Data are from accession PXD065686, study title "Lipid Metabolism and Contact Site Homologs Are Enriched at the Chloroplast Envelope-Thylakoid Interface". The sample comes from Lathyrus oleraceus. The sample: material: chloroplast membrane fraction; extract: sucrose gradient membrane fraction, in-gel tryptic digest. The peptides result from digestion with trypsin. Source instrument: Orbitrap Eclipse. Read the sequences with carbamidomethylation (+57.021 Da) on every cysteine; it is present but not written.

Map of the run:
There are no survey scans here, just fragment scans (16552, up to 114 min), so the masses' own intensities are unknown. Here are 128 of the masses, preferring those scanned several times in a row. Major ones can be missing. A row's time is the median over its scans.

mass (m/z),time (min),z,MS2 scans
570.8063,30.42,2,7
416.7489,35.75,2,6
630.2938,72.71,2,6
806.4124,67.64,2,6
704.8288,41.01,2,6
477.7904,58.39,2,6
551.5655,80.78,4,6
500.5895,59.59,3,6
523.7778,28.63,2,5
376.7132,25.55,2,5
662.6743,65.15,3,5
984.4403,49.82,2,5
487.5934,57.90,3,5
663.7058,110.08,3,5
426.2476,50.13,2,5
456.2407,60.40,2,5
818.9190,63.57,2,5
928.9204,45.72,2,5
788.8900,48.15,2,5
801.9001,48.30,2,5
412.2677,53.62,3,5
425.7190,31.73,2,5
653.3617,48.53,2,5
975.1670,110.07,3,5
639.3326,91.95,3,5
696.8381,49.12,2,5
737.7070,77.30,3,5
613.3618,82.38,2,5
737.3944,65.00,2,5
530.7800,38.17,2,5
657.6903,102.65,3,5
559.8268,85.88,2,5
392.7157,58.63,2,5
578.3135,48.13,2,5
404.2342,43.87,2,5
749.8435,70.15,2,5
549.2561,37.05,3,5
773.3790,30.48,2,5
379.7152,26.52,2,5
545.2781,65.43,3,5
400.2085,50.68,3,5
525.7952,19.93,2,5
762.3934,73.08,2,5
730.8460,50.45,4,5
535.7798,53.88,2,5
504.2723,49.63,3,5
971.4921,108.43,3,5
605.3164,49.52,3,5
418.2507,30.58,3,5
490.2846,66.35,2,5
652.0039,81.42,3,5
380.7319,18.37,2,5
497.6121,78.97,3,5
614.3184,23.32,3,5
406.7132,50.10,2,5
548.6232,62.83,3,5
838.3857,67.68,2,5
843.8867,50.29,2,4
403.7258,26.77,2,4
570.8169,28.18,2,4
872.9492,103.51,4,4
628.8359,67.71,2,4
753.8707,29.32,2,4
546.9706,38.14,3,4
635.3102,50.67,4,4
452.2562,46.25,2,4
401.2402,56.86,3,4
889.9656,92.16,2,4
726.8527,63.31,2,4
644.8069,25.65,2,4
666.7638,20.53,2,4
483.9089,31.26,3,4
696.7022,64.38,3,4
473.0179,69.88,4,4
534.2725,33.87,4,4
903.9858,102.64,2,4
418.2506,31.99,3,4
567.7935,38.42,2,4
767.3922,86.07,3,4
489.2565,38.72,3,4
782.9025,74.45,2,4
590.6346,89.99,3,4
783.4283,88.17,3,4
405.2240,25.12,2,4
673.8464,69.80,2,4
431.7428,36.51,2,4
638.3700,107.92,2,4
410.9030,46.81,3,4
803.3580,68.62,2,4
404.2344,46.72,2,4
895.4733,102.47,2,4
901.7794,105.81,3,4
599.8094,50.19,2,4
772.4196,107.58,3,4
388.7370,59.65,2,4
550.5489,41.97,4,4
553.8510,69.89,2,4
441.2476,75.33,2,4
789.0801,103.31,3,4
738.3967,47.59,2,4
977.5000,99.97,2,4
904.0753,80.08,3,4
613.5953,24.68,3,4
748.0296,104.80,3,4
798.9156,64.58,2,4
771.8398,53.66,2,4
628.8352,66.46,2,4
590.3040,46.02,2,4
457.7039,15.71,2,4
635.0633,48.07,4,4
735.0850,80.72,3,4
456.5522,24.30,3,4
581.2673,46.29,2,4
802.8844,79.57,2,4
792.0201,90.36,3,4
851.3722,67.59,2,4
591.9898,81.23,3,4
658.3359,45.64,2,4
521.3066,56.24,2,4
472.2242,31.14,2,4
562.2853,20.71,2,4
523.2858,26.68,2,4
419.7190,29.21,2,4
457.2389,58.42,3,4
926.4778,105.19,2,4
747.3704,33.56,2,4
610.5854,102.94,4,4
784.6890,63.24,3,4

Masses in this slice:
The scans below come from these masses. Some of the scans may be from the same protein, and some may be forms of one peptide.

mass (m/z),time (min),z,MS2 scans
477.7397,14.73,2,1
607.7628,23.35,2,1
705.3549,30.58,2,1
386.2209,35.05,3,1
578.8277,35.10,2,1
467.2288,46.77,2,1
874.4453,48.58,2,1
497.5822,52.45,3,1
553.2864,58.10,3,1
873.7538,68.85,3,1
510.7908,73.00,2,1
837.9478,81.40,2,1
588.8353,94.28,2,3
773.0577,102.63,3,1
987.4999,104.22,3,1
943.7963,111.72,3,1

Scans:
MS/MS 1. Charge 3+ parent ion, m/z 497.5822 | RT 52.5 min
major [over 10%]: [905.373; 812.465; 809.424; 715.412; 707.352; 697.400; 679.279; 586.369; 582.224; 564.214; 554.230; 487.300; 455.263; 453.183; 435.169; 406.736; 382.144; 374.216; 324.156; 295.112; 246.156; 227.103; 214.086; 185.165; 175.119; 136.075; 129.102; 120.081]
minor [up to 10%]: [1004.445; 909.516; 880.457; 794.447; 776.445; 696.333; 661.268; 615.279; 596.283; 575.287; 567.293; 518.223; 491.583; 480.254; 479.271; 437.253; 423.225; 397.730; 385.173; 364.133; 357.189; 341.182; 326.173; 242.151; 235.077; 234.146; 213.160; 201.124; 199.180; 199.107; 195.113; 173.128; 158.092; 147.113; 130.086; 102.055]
Interpretation: FM[+15.9949]SAEPPEVIQAR
Confidence in the match: 0.99
Source protein: Sulfite reductase [ferredoxin], chloroplastic (SIR, Q75NZ0)
Matched peaks:
| m/z | ion |
|---|---|
| 586.369 | y5+ |
| 487.300 | y4+ |
| 812.465 | y7+ |
| 715.412 | y6+ |
| 582.224 | b5+ |
| 374.216 | y3+ |
| 455.263 | y8++ |
| 120.081 | immonium F |
| 697.400 | y6-H2O+ |
| 324.156 | int. EPP |
| 175.119 | y1+ |
| 295.112 | b2+ |
| 227.103 | int. EP |
| 679.279 | b6+ |
| 564.214 | b5-H2O+ |
| 406.736 | y7++ |
| 905.373 | b8+ |
| 453.183 | b4+ |
| 435.169 | b4-H2O+ |
| 246.156 | y2+ |
| 382.144 | b3+ |
| 554.230 | a5+ |
| 185.165 | int. VI-CO |
| 195.113 | int. PP |
| 357.189 | y3-NH3+ |
| 385.173 | int. SAEP |
| 364.133 | b3-H2O+ |
| 794.447 | y7-H2O+ |
| 242.151 | int. IQ |
| 909.516 | y8+ |
| 199.107 | int. EP-CO |
| 158.092 | y1-NH3+ |
| 397.730 | y7-H2O++ |
| 423.225 | int. PPEV |
| 518.223 | b5-CH4SO+ |
| 326.173 | int. PEV |
| 661.268 | b6-H2O+ |
| 491.583 | prec-H2O+++ |
| 615.279 | b6-CH4SO+ |
| 102.055 | immonium E |
| 235.077 | int. M[+15.9949]S |
| 1004.445 | b9+ |
| 213.160 | int. VI |

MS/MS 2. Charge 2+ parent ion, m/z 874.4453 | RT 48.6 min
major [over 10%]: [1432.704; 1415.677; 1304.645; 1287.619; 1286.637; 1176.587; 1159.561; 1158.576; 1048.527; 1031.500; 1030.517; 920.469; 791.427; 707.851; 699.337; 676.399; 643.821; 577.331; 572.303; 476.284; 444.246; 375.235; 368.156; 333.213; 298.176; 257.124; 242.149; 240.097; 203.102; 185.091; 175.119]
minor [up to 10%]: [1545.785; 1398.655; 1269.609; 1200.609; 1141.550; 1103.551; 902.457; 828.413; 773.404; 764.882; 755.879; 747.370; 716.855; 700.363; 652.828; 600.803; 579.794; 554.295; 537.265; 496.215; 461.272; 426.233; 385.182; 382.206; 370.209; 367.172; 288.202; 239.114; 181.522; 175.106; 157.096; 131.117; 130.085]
Interpretation: TTLQQQQEDVTTSLR
Confidence in the match: 0.99
Source protein: Uncharacterized protein (KIW84_014266, A0A9D5BMM8)
Matched peaks:
| m/z | ion |
|---|---|
| 1048.527 | y9+ |
| 1176.587 | y10+ |
| 1304.645 | y11+ |
| 920.469 | y8+ |
| 577.331 | y5+ |
| 791.427 | y7+ |
| 676.399 | y6+ |
| 298.176 | b3-H2O+ |
| 1287.619 | y11-NH3+ |
| 707.851 | y12-H2O++ |
| 1159.561 | y10-NH3+ |
| 242.149 | int. LQ |
| 476.284 | y4+ |
| 1432.704 | y12+ |
| 375.235 | y3+ |
| 203.102 | b2+ |
| 257.124 | int. QQ |
| 1158.576 | y10-H2O+ |
| 1415.677 | y12-NH3+ |
| 1031.500 | y9-NH3+ |
| 444.246 | b4+ |
| 185.091 | b2-H2O+ |
| 643.821 | y11-H2O++ |
| 1286.637 | y11-H2O+ |
| 572.303 | b5+ |
| 1030.517 | y9-H2O+ |
| 175.119 | y1+ |
| 175.106 | a2+ |
| 700.363 | b6+ |
| 370.209 | int. LQQ |
| 288.202 | y2+ |
| 385.182 | int. QQQ |
| 1545.785 | y13+ |
| 773.404 | y13++ |
| 902.457 | y8-H2O+ |
| 764.882 | y13-NH3++ |
| 554.295 | b5-H2O+ |
| 716.855 | y12++ |
| 579.794 | y10-H2O++ |
| 426.233 | b4-H2O+ |
| 828.413 | b7+ |
| 652.828 | y11++ |

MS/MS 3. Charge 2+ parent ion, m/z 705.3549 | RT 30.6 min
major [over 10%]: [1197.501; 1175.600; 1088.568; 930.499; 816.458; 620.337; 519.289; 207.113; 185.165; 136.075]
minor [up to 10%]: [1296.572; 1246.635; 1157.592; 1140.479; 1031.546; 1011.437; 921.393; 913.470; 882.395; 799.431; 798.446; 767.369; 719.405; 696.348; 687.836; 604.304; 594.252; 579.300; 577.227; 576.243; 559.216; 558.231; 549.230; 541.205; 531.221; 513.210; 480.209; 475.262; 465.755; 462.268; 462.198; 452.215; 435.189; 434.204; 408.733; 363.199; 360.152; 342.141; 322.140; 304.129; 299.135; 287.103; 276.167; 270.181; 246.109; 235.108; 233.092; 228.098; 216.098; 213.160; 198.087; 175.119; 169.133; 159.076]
Interpretation: YASGTNPVTGVSTR
Confidence in the match: 0.99
Source protein: Thylakoid lumenal protein TL20.3, chloroplastic (KIW84_025236, A0A9D4YLC0)
Matched peaks:
| m/z | ion |
|---|---|
| 816.458 | y8+ |
| 930.499 | y9+ |
| 620.337 | y6+ |
| 1175.600 | y12+ |
| 207.113 | a2+ |
| 519.289 | y5+ |
| 136.075 | immonium Y |
| 1088.568 | y11+ |
| 235.108 | b2+ |
| 363.199 | y3+ |
| 1031.546 | y10+ |
| 719.405 | y7+ |
| 408.733 | y8++ |
| 576.243 | b6-H2O+ |
| 175.119 | y1+ |
| 462.198 | b5-H2O+ |
| 579.300 | y12-H2O++ |
| 322.140 | b3+ |
| 360.152 | int. SGTN |
| 228.098 | int. SGT-H2O |
| 594.252 | b6+ |
| 462.268 | y4+ |
| 696.348 | prec-H2O++ |
| 577.227 | b6-NH3+ |
| 216.098 | int. TN |
| 1246.635 | y13+ |
| 799.431 | y8-NH3+ |
| 798.446 | y8-H2O+ |
| 246.109 | int. SGT |
| 480.209 | b5+ |
| 1157.592 | y12-H2O+ |
| 465.755 | y9++ |
| 159.076 | int. AS |
| 304.129 | b3-H2O+ |
| 276.167 | y2+ |
| 452.215 | a5+ |
| 913.470 | y9-NH3+ |
| 198.087 | int. TN-H2O |

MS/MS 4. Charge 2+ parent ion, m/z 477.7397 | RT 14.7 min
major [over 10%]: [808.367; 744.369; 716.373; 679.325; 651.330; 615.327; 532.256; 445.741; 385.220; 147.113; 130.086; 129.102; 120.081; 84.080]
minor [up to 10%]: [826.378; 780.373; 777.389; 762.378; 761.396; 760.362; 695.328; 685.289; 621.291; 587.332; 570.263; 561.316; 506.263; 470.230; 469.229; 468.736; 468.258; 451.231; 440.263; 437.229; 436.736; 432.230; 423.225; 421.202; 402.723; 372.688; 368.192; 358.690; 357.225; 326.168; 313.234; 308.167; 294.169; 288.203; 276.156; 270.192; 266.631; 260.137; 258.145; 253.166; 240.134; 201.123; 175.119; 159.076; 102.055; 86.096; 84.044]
Interpretation: IRDM[+15.9949]FEK
Confidence in the match: 0.99
Source protein: Sulfite reductase [ferredoxin], chloroplastic (SIR, Q75NZ0)
Matched peaks:
| m/z | ion |
|---|---|
| 445.741 | prec-CH4SO++ |
| 744.369 | b6-CH4SO+ |
| 129.102 | y1-H2O+ |
| 147.113 | y1+ |
| 84.080 | immonium K-NH3 |
| 130.086 | y1-NH3+ |
| 679.325 | b5+ |
| 615.327 | b5-CH4SO+ |
| 808.367 | b6+ |
| 120.081 | immonium F |
| 532.256 | b4+ |
| 651.330 | a5+ |
| 385.220 | b3+ |
| 258.145 | y2-H2O+ |
| 84.044 | immonium E-H2O |
| 102.055 | immonium E |
| 780.373 | a6+ |
| 86.096 | immonium L/I |
| 253.166 | b2-NH3+ |
| 468.258 | b4-CH4SO+ |
| 357.225 | a3+ |
| 468.736 | prec-H2O++ |
| 276.156 | y2+ |
| 266.631 | b4++ |
| 506.263 | y4-CH4SO+ |
| 270.192 | b2+ |
| 570.263 | y4+ |
| 621.291 | y5-CH4SO+ |
| 685.289 | y5+ |
| 423.225 | y3+ |
| 469.229 | prec-NH3++ |
| 421.202 | y6++ |
| 368.192 | b3-NH3+ |
| 777.389 | y6-CH4SO+ |

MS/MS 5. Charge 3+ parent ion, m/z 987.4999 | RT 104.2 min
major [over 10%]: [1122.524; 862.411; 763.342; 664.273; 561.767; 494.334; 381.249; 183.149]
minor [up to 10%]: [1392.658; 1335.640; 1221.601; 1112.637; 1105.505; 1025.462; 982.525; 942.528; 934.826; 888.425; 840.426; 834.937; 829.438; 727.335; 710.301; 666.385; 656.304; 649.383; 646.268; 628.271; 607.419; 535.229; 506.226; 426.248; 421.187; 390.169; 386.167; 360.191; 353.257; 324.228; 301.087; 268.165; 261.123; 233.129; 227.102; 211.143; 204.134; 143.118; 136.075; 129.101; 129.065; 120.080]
Interpretation: GLPIILNDYIAGQEAGNVPYVVENGCGK
Confidence in the match: 0.99
Source protein: monogalactosyldiacylglycerol synthase (KIW84_060695, A0A9D4W2X5)
Matched peaks:
| m/z | ion |
|---|---|
| 1122.524 | y10+ |
| 763.342 | y7+ |
| 862.411 | y8+ |
| 561.767 | y10++ |
| 664.273 | y6+ |
| 494.334 | b5+ |
| 381.249 | b4+ |
| 183.149 | int. LP-CO |
| 261.123 | int. PY |
| 535.229 | y5+ |
| 360.191 | int. VPY |
| 233.129 | int. PY-CO |
| 607.419 | b6+ |
| 324.228 | int. LPI |
| 1392.658 | y13+ |
| 211.143 | int. LP |
| 1105.505 | y10-NH3+ |
| 421.187 | y4+ |
| 666.385 | int. PIILND |
| 268.165 | b3+ |
| 386.167 | int. AGQE |
| 136.075 | immonium Y |
| 1221.601 | y11+ |
| 1112.637 | b10+ |
| 1335.640 | y12+ |
| 353.257 | a4+ |
| 646.268 | y6-H2O+ |
| 982.525 | b9-NH3+ |
| 506.226 | int. LNDY |
| 204.134 | y2+ |
| 143.118 | a2+ |
| 129.065 | int. AG |
| 129.101 | y1-H2O+ |

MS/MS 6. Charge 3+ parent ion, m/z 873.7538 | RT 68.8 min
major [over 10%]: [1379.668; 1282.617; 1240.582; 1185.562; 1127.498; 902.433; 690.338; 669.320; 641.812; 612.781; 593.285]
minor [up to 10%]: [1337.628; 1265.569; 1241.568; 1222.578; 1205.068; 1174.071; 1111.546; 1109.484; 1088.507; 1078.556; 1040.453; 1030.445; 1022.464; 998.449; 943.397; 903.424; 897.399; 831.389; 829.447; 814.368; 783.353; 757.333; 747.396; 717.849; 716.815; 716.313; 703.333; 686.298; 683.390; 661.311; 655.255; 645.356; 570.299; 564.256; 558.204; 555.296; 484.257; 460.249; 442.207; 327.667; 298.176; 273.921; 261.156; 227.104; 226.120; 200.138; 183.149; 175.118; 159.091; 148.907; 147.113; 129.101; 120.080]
Interpretation: IPSWAKPDSEEPPPWAQNEAQNK
Confidence in the match: 0.99
Source protein: Uncharacterized protein (KIW84_032151, A0A9D5B1U6)
Matched peaks:
| m/z | ion |
|---|---|
| 690.338 | y12++ |
| 641.812 | y11++ |
| 1240.582 | b11+ |
| 1185.562 | y10+ |
| 1282.617 | y11+ |
| 593.285 | y10++ |
| 902.433 | y8+ |
| 1379.668 | y12+ |
| 669.320 | b12++ |
| 1088.507 | y9+ |
| 683.390 | b6+ |
| 129.101 | y1-H2O+ |
| 442.207 | int. PSWA |
| 831.389 | y7+ |
| 717.849 | b13++ |
| 1111.546 | b10+ |
| 558.204 | int. PDSEE |
| 703.333 | y6+ |
| 555.296 | b5+ |
| 261.156 | y2+ |
| 1222.578 | b11-H2O+ |
| 1337.628 | b12+ |
| 183.149 | a2+ |
| 460.249 | y4+ |
| 1205.068 | y21++ |
| 147.113 | y1+ |
| 814.368 | y7-NH3+ |
| 655.255 | int. PDSEEP |
| 298.176 | b3+ |
| 200.138 | int. AK |
| 484.257 | b4+ |
| 227.104 | int. EP |
| 159.091 | immonium W |

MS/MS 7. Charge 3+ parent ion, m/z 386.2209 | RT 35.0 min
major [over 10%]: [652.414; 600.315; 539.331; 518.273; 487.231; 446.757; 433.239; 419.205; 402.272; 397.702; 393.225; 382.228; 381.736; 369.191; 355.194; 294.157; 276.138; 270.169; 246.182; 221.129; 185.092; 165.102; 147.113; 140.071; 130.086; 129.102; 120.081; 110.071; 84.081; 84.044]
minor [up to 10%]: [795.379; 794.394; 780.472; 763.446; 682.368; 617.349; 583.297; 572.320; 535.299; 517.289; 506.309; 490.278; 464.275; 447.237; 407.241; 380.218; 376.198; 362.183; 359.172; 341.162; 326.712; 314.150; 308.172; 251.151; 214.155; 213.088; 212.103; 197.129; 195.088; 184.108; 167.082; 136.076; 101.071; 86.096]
Interpretation: QTFQLHGVVK
Confidence in the match: 0.99
Source protein: Sulfite reductase [ferredoxin], chloroplastic (SIR, Q75NZ0)
Matched peaks:
| m/z | ion |
|---|---|
| 120.081 | immonium F |
| 397.702 | b7-H2O++ |
| 129.102 | y1-H2O+ |
| 130.086 | y1-NH3+ |
| 147.113 | y1+ |
| 110.071 | immonium H |
| 402.272 | y4+ |
| 539.331 | y5+ |
| 382.228 | y7-NH3++ |
| 84.081 | immonium K-NH3 |
| 369.191 | b6-H2O++ |
| 487.231 | b4-H2O+ |
| 84.044 | immonium Q-NH3 |
| 652.414 | y6+ |
| 246.182 | y2+ |
| 270.169 | y5++ |
| 294.157 | int. HGV |
| 600.315 | b5-H2O+ |
| 393.225 | int. HGVV |
| 195.088 | int. HG |
| 212.103 | b2-H2O+ |
| 447.237 | b8-H2O++ |
| 407.241 | int. LHGV |
| 326.712 | y6++ |
| 101.071 | a1+ |
| 251.151 | int. LH |
| 763.446 | y7-NH3+ |
| 380.218 | prec-H2O+++ |
| 464.275 | y8++ |
| 308.172 | int. LHG |
| 86.096 | immonium L/I |
| 359.172 | b3-H2O+ |
| 780.472 | y7+ |
| 795.379 | b7-NH3+ |
| 794.394 | b7-H2O+ |
| 213.088 | b2-NH3+ |

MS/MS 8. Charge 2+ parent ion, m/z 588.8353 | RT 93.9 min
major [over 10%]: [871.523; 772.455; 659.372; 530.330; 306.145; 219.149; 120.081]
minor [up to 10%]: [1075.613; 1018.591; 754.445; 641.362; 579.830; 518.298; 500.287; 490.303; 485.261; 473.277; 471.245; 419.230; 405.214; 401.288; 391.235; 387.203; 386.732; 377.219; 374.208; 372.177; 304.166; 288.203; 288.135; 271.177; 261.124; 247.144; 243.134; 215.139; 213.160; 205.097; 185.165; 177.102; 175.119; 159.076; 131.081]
Interpretation: TGFVLEEILR
Confidence in the match: 0.99
Source protein: Armadillo-like repeats domain-containing protein (KIW84_063209, A0A9D4W7Y8)
Matched peaks:
| m/z | ion |
|---|---|
| 772.455 | y6+ |
| 120.081 | immonium F |
| 871.523 | y7+ |
| 659.372 | y5+ |
| 306.145 | b3+ |
| 530.330 | y4+ |
| 219.149 | int. FV-CO |
| 1018.591 | y8+ |
| 175.119 | y1+ |
| 405.214 | b4+ |
| 159.076 | b2+ |
| 377.219 | a4+ |
| 401.288 | y3+ |
| 1075.613 | y9+ |
| 247.144 | int. FV |
| 131.081 | a2+ |
| 288.203 | y2+ |
| 372.177 | int. LEE |
| 641.362 | y5-H2O+ |
| 177.102 | int. GF-CO |
| 304.166 | int. GFV |
| 288.135 | b3-H2O+ |
| 271.177 | y2-NH3+ |
| 185.165 | int. VL-CO |
| 579.830 | prec-H2O++ |
| 490.303 | a5+ |
| 243.134 | int. LE |
| 518.298 | b5+ |
| 485.261 | int. LEEI |
| 754.445 | y6-H2O+ |
| 387.203 | b4-H2O+ |
| 213.160 | int. VL |
| 205.097 | int. GF |
| 215.139 | int. LE-CO |
| 500.287 | b5-H2O+ |
| 471.245 | int. VLEE |
| 386.732 | y6++ |

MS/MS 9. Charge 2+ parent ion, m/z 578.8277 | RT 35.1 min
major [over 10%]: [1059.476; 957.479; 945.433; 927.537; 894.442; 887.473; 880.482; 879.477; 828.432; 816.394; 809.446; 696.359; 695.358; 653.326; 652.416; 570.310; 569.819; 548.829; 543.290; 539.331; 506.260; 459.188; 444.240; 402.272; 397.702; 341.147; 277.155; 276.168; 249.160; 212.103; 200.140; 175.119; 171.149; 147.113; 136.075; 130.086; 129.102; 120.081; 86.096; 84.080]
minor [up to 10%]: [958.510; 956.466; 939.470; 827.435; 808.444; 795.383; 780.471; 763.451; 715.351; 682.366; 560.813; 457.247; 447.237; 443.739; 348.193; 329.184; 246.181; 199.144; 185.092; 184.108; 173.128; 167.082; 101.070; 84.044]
The same neutral mass as scan 7, at another charge and at about the same time. Recurring here: that scan's y1+, y2+, y4+, y5+, y6+ and y7+.
Interpretation: QTFQLHGVVK
Confidence in the match: 0.99
Source protein: Sulfite reductase [ferredoxin], chloroplastic (SIR, Q75NZ0)
Matched peaks:
| m/z | ion |
|---|---|
| 129.102 | y1-H2O+ |
| 569.819 | prec-H2O++ |
| 147.113 | y1+ |
| 570.310 | prec-NH3++ |
| 212.103 | b2-H2O+ |
| 120.081 | immonium F |
| 130.086 | y1-NH3+ |
| 84.080 | immonium K-NH3 |
| 539.331 | y5+ |
| 402.272 | y4+ |
| 927.537 | y8+ |
| 86.096 | immonium L/I |
| 652.416 | y6+ |
| 894.442 | b8-NH3+ |
| 397.702 | b7-H2O++ |
| 246.181 | y2+ |
| 447.237 | b8-H2O++ |
| 84.044 | immonium Q-NH3 |
| 795.383 | b7-NH3+ |
| 101.070 | a1+ |
| 763.451 | y7-NH3+ |
| 780.471 | y7+ |
Probably co-isolated: LYAISATTTSK (2+, m/z 578.32): b2+ 277.155, b3+ 348.193, y7+ 695.358, y8+ 808.444, y9+ 879.477

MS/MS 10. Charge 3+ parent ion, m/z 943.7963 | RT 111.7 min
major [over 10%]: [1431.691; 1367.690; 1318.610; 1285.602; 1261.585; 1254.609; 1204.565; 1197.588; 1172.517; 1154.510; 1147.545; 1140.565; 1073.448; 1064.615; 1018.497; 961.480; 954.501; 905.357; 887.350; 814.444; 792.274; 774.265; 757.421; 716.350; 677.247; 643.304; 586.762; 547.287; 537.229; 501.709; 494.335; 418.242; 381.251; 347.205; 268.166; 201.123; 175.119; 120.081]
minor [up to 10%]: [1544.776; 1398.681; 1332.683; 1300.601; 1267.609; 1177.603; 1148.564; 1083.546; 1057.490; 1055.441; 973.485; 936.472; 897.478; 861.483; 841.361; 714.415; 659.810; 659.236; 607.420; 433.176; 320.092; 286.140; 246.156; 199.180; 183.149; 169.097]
Interpretation: DLGM[+15.9949]DEDLPAVLLIGGGEGM[+15.9949]GPIEATAR
Confidence in the match: 0.99
Source protein: monogalactosyldiacylglycerol synthase (KIW84_060695, A0A9D4W2X5)
Matched peaks:
| m/z | ion |
|---|---|
| 1318.610 | y14+ |
| 814.444 | y8+ |
| 1254.609 | y14-CH4SO+ |
| 1172.517 | b11+ |
| 905.357 | b8+ |
| 1073.448 | b10+ |
| 1018.497 | y10+ |
| 418.242 | y4+ |
| 1261.585 | y13+ |
| 954.501 | y20-NH3++ |
| 1285.602 | b12+ |
| 757.421 | y7+ |
| 547.287 | y5+ |
| 1431.691 | y15+ |
| 1197.588 | y13-CH4SO+ |
| 1367.690 | y15-CH4SO+ |
| 887.350 | b8-H2O+ |
| 347.205 | y3+ |
| 1204.565 | y12+ |
| 201.123 | a2+ |
| 792.274 | b7+ |
| 494.335 | int. PAVLL |
| 268.166 | int. PAV |
| 1147.545 | y11+ |
| 175.119 | y1+ |
| 961.480 | y9+ |
| 677.247 | b6+ |
| 716.350 | y15++ |
| 1154.510 | b11-H2O+ |
| 1140.565 | y12-CH4SO+ |
| 774.265 | b7-H2O+ |
| 381.251 | int. LPAV |
| 1398.681 | b13+ |
| 246.156 | y2+ |
| 659.810 | y14++ |
| 286.140 | b3+ |
| 607.420 | int. PAVLLI |
| 1300.601 | y14-H2O+ |
| 169.097 | int. PA |
| 433.176 | b4+ |
| 897.478 | y9-CH4SO+ |
| 841.361 | b8-CH4SO+ |
| 659.236 | b6-H2O+ |
| 1083.546 | y11-CH4SO+ |
| 1055.441 | b10-H2O+ |
| 320.092 | int. GM[+15.9949]D |
| 1544.776 | y16+ |

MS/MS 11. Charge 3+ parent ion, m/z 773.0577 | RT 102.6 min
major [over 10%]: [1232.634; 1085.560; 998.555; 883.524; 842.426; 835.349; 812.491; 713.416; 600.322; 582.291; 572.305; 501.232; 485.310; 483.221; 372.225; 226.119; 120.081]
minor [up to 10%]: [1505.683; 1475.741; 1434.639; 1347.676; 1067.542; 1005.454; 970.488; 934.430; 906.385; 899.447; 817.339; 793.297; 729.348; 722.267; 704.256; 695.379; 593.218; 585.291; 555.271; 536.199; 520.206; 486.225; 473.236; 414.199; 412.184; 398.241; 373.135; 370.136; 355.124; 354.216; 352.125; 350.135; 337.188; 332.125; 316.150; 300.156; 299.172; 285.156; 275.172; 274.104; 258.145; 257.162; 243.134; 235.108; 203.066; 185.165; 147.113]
Interpretation: SDLGGAVIEGADFSDAVLDLPQK
Confidence in the match: 0.99
Source protein: Thylakoid lumenal protein TL20.3, chloroplastic (KIW84_025236, A0A9D4YLC0)
Matched peaks:
| m/z | ion |
|---|---|
| 372.225 | y3+ |
| 713.416 | y6+ |
| 485.310 | y4+ |
| 812.491 | y7+ |
| 120.081 | immonium F |
| 501.232 | b6+ |
| 998.555 | y9+ |
| 883.524 | y8+ |
| 226.119 | int. PQ |
| 483.221 | b6-H2O+ |
| 582.291 | b7-H2O+ |
| 842.426 | b9+ |
| 235.108 | int. FS |
| 1347.676 | y12+ |
| 695.379 | b8-H2O+ |
| 1475.741 | y14+ |
| 203.066 | b2+ |
| 970.488 | b11+ |
| 285.156 | int. GGAV |
| 1505.683 | b16+ |
| 373.135 | int. EGAD |
| 257.162 | y2-H2O+ |
| 258.145 | y2-NH3+ |
| 473.236 | a6+ |
| 147.113 | y1+ |
| 350.135 | int. DFS |
| 275.172 | y2+ |
| 354.216 | y3-H2O+ |
| 243.134 | int. IE |
| 299.172 | int. LGGA |
| 412.184 | b5-H2O+ |
| 1434.639 | b15+ |
| 274.104 | int. SDA |
| 332.125 | int. DFS-H2O |
| 899.447 | b10+ |
| 316.150 | b3+ |
| 300.156 | int. IEG |

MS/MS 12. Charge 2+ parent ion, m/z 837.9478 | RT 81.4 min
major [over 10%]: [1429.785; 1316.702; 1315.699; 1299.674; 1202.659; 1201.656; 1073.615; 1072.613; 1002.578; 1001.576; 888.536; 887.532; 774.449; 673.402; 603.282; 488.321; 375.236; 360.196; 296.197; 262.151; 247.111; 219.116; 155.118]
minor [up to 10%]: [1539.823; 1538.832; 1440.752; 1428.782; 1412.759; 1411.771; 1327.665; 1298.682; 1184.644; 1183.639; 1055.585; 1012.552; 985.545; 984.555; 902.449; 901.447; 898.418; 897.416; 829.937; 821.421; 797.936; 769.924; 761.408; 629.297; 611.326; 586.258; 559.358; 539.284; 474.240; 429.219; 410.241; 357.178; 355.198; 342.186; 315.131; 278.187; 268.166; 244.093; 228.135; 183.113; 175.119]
Interpretation: M[+15.9949]VLNEANLTNAILSR
Confidence in the match: 0.99
Source protein: Thylakoid lumenal protein TL20.3, chloroplastic (KIW84_025236, A0A9D4YLC0)
Matched peaks:
| m/z | ion |
|---|---|
| 219.116 | a2+ |
| 247.111 | b2+ |
| 360.196 | b3+ |
| 774.449 | y7+ |
| 1072.613 | y10+ |
| 1001.576 | y9+ |
| 1315.699 | y12+ |
| 375.236 | y3+ |
| 887.532 | y8+ |
| 1201.656 | y11+ |
| 673.402 | y6+ |
| 262.151 | y2+ |
| 603.282 | b5+ |
| 1299.674 | y12-NH3+ isotope |
| 296.197 | b3-CH4SO+ |
| 488.321 | y4+ |
| 1428.782 | y13+ |
| 559.358 | y5+ |
| 1298.682 | y12-NH3+ |
| 175.119 | y1+ |
| 474.240 | b4+ |
| 357.178 | int. LNE |
| 183.113 | b2-CH4SO+ |
| 228.135 | int. LN |
| 984.555 | y9-NH3+ |
| 244.093 | int. NE |
| 1055.585 | y10-NH3+ |
| 342.186 | b3-H2O+ |
| 315.131 | int. NEA |
| 539.284 | b5-CH4SO+ |
| 902.449 | b8+ isotope |
| 901.447 | b8+ |
| 586.258 | b5-NH3+ |
| 410.241 | b4-CH4SO+ |
| 1183.639 | y11-H2O+ |

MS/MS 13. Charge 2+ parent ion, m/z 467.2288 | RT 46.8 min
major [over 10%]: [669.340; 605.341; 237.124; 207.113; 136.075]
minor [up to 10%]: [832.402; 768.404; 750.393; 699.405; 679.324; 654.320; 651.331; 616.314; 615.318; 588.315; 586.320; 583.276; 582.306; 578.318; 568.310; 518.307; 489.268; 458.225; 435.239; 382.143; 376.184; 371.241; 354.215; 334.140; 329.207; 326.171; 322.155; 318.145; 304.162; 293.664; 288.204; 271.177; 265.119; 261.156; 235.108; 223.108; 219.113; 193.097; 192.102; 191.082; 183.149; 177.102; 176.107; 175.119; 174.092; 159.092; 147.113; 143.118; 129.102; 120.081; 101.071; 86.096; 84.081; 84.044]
Interpretation: TYSFM[+15.9949]IR
Confidence in the match: 0.99
Source protein: Sulfite reductase [ferredoxin], chloroplastic (SIR, Q75NZ0)
Matched peaks:
| m/z | ion |
|---|---|
| 237.124 | a2+ |
| 605.341 | y5-CH4SO+ |
| 669.340 | y5+ |
| 136.075 | immonium Y |
| 207.113 | int. SF-CO |
| 86.096 | immonium L/I |
| 582.306 | y4+ |
| 518.307 | y4-CH4SO+ |
| 235.108 | int. SF |
| 175.119 | y1+ |
| 768.404 | y6-CH4SO+ |
| 265.119 | b2+ |
| 435.239 | y3+ |
| 371.241 | y3-CH4SO+ |
| 120.081 | immonium F |
| 832.402 | y6+ |
| 288.204 | y2+ |
| 458.225 | prec-H2O++ |
| 651.331 | y5-H2O+ |
| 271.177 | y2-NH3+ |
| 326.171 | y5-H2O++ |
| 382.143 | int. SFM[+15.9949] |
| 334.140 | b3-H2O+ |

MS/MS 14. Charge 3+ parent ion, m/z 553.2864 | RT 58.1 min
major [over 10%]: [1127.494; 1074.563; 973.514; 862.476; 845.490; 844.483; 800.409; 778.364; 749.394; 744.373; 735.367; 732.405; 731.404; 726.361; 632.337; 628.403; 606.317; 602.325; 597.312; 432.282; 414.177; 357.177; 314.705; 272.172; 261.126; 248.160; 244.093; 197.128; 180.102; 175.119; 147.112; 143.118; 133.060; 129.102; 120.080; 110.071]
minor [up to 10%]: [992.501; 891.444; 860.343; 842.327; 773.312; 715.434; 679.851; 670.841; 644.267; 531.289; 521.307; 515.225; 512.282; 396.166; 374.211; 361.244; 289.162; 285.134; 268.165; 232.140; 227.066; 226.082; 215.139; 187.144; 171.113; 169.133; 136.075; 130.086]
Interpretation: GIEFHTEESPVAITK
Confidence in the match: 0.99
Source protein: Glutathione reductase, chloroplastic/mitochondrial (GR, P27456)
Matched peaks:
| m/z | ion |
|---|---|
| 143.118 | a2+ |
| 735.367 | y13-H2O++ |
| 628.403 | y6+ |
| 248.160 | y2+ |
| 744.373 | y13++ |
| 606.317 | y11++ |
| 1074.563 | y10+ |
| 844.483 | y8+ |
| 597.312 | y11-H2O++ |
| 129.102 | y1-H2O+ |
| 432.282 | y4+ |
| 120.080 | immonium F |
| 314.705 | y6++ |
| 414.177 | int. EFH |
| 147.112 | y1+ |
| 973.514 | y9+ |
| 110.071 | immonium H |
| 1127.494 | b10+ |
| 715.434 | y7+ |
| 679.851 | y12++ |
| 171.113 | b2+ |
| 396.166 | int. EFH-H2O |
| 268.165 | int. PVA |
| 361.244 | y3+ |
| 130.086 | y1-NH3+ |
| 670.841 | y12-H2O++ |
| 515.225 | int. EFHT |
Probably co-isolated: DQIFAIENR (2+, m/z 553.29): y1+ 175.119, b2+ 244.093, y2+ 289.162, b3+ 357.177, y4+ 531.289, y5+ 602.325, y6+ 749.394, y7+ 862.476

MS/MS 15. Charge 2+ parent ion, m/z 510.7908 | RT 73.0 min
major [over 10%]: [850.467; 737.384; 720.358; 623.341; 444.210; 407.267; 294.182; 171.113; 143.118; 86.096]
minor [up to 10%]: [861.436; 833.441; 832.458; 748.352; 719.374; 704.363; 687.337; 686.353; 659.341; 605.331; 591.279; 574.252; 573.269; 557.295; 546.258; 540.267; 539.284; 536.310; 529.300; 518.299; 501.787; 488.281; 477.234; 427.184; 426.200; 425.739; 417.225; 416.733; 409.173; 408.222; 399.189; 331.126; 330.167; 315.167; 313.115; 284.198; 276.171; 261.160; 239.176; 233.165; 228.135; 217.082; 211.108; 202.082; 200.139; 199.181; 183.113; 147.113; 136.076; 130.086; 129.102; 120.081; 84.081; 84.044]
Interpretation: GILNSELFK
Confidence in the match: 0.99
Source protein: cytochrome-b5 reductase (KIW84_032865, A0A9D4XYP2)
Matched peaks:
| m/z | ion |
|---|---|
| 143.118 | a2+ |
| 850.467 | y7+ |
| 737.384 | y6+ |
| 86.096 | immonium L/I |
| 623.341 | y5+ |
| 294.182 | y2+ |
| 171.113 | b2+ |
| 444.210 | int. LNSE |
| 407.267 | y3+ |
| 720.358 | y6-NH3+ |
| 147.113 | y1+ |
| 331.126 | int. NSE |
| 228.135 | int. LN |
| 129.102 | y1-H2O+ |
| 202.082 | int. NS |
| 833.441 | y7-NH3+ |
| 330.167 | int. SEL |
| 536.310 | y4+ |
| 130.086 | y1-NH3+ |
| 120.081 | immonium F |
| 84.081 | immonium K-NH3 |
| 284.198 | b3+ |
| 417.225 | y7-NH3++ |
| 719.374 | y6-H2O+ |
| 425.739 | y7++ |
| 276.171 | y2-H2O+ |
| 217.082 | int. SE |
| 832.458 | y7-H2O+ |
| 501.787 | prec-H2O++ |
| 315.167 | int. LNS |
| 313.115 | int. NSE-H2O |
| 200.139 | int. LN-CO |
| 605.331 | y5-H2O+ |
| 233.165 | int. LF-CO |
| 518.299 | y4-H2O+ |
| 84.044 | immonium E-H2O |
| 477.234 | int. SELF |
| 261.160 | int. LF |
| 416.733 | y7-H2O++ |

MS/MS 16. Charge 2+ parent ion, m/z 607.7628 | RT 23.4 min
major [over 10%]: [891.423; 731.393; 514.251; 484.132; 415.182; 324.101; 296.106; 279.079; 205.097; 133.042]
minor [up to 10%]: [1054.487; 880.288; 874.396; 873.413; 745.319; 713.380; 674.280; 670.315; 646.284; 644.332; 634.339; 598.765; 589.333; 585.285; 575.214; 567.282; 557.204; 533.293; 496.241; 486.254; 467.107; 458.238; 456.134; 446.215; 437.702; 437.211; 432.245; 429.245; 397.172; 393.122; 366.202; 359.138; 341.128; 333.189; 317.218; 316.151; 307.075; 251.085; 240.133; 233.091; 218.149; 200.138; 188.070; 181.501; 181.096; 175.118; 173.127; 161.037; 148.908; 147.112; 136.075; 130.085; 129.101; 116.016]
Interpretation: CYCPTTDVAK
Confidence in the match: 0.99
Source protein: monogalactosyldiacylglycerol synthase (KIW84_060695, A0A9D4W2X5)
Matched peaks:
| m/z | ion |
|---|---|
| 296.106 | a2+ |
| 731.393 | y7+ |
| 891.423 | y8+ |
| 324.101 | b2+ |
| 484.132 | b3+ |
| 133.042 | a1+ |
| 415.182 | int. PTTD |
| 514.251 | int. PTTDV |
| 317.218 | y3+ |
| 533.293 | y5+ |
| 634.339 | y6+ |
| 129.101 | y1-H2O+ |
| 446.215 | y8++ |
| 218.149 | y2+ |
| 874.396 | y8-NH3+ |
| 341.128 | int. CPT-H2O |
| 147.112 | y1+ |
| 585.285 | int. PTTDVA |
| 873.413 | y8-H2O+ |
| 136.075 | immonium Y |
| 1054.487 | y9+ |
| 713.380 | y7-H2O+ |
| 366.202 | y7++ |
| 130.085 | y1-NH3+ |
| 437.211 | y8-H2O++ |
| 456.134 | a3+ |
| 432.245 | y4+ |
| 200.138 | y2-H2O+ |
| 437.702 | y8-NH3++ |
| 359.138 | int. CPT |
| 880.288 | b7-H2O+ |
| 316.151 | int. TDV |

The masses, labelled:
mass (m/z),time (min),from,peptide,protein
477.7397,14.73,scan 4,IRDM[+15.9949]FEK,SIR
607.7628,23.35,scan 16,CYCPTTDVAK,monogalactosyldiacylglycerol synthase (A0A9D4W2X5)
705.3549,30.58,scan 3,YASGTNPVTGVSTR,"Thylakoid lumenal protein TL20.3, chloroplastic (A0A9D4YLC0)"
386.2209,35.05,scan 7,QTFQLHGVVK,SIR
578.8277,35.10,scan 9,QTFQLHGVVK,SIR
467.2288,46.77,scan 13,TYSFM[+15.9949]IR,SIR
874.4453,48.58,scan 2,TTLQQQQEDVTTSLR,Uncharacterized protein (A0A9D5BMM8)
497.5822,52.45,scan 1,FM[+15.9949]SAEPPEVIQAR,SIR
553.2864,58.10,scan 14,GIEFHTEESPVAITK,GR
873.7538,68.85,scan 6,IPSWAKPDSEEPPPWAQNEAQNK,Uncharacterized protein (A0A9D5B1U6)
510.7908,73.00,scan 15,GILNSELFK,cytochrome-b5 reductase (A0A9D4XYP2)
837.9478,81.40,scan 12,M[+15.9949]VLNEANLTNAILSR,"Thylakoid lumenal protein TL20.3, chloroplastic (A0A9D4YLC0)"
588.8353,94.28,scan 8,TGFVLEEILR,Armadillo-like repeats domain-containing protein (A0A9D4W7Y8)
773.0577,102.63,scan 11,SDLGGAVIEGADFSDAVLDLPQK,"Thylakoid lumenal protein TL20.3, chloroplastic (A0A9D4YLC0)"
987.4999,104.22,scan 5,GLPIILNDYIAGQEAGNVPYVVENGCGK,monogalactosyldiacylglycerol synthase (A0A9D4W2X5)
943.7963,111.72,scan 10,DLGM[+15.9949]DEDLPAVLLIGGGEGM[+15.9949]GPIEATAR,monogalactosyldiacylglycerol synthase (A0A9D4W2X5)

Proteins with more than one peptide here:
- Scans 1, 4, 7, 9 and 13: 4 peptides of Sulfite reductase [ferredoxin], chloroplastic (SIR, Q75NZ0). These scans cover residues 120-126, 160-169, 240-252 and 519-525 of its 685 residues.
- Scans 3, 11 and 12: 3 peptides of Thylakoid lumenal protein TL20.3, chloroplastic (KIW84_025236, A0A9D4YLC0). These scans cover residues 155-169, 175-197 and 203-216 of its 261 residues.
- Scans 5, 10 and 16: 3 peptides of monogalactosyldiacylglycerol synthase (KIW84_060695, A0A9D4W2X5). These scans cover residues 297-306, 342-369 and 443-470 of its 533 residues.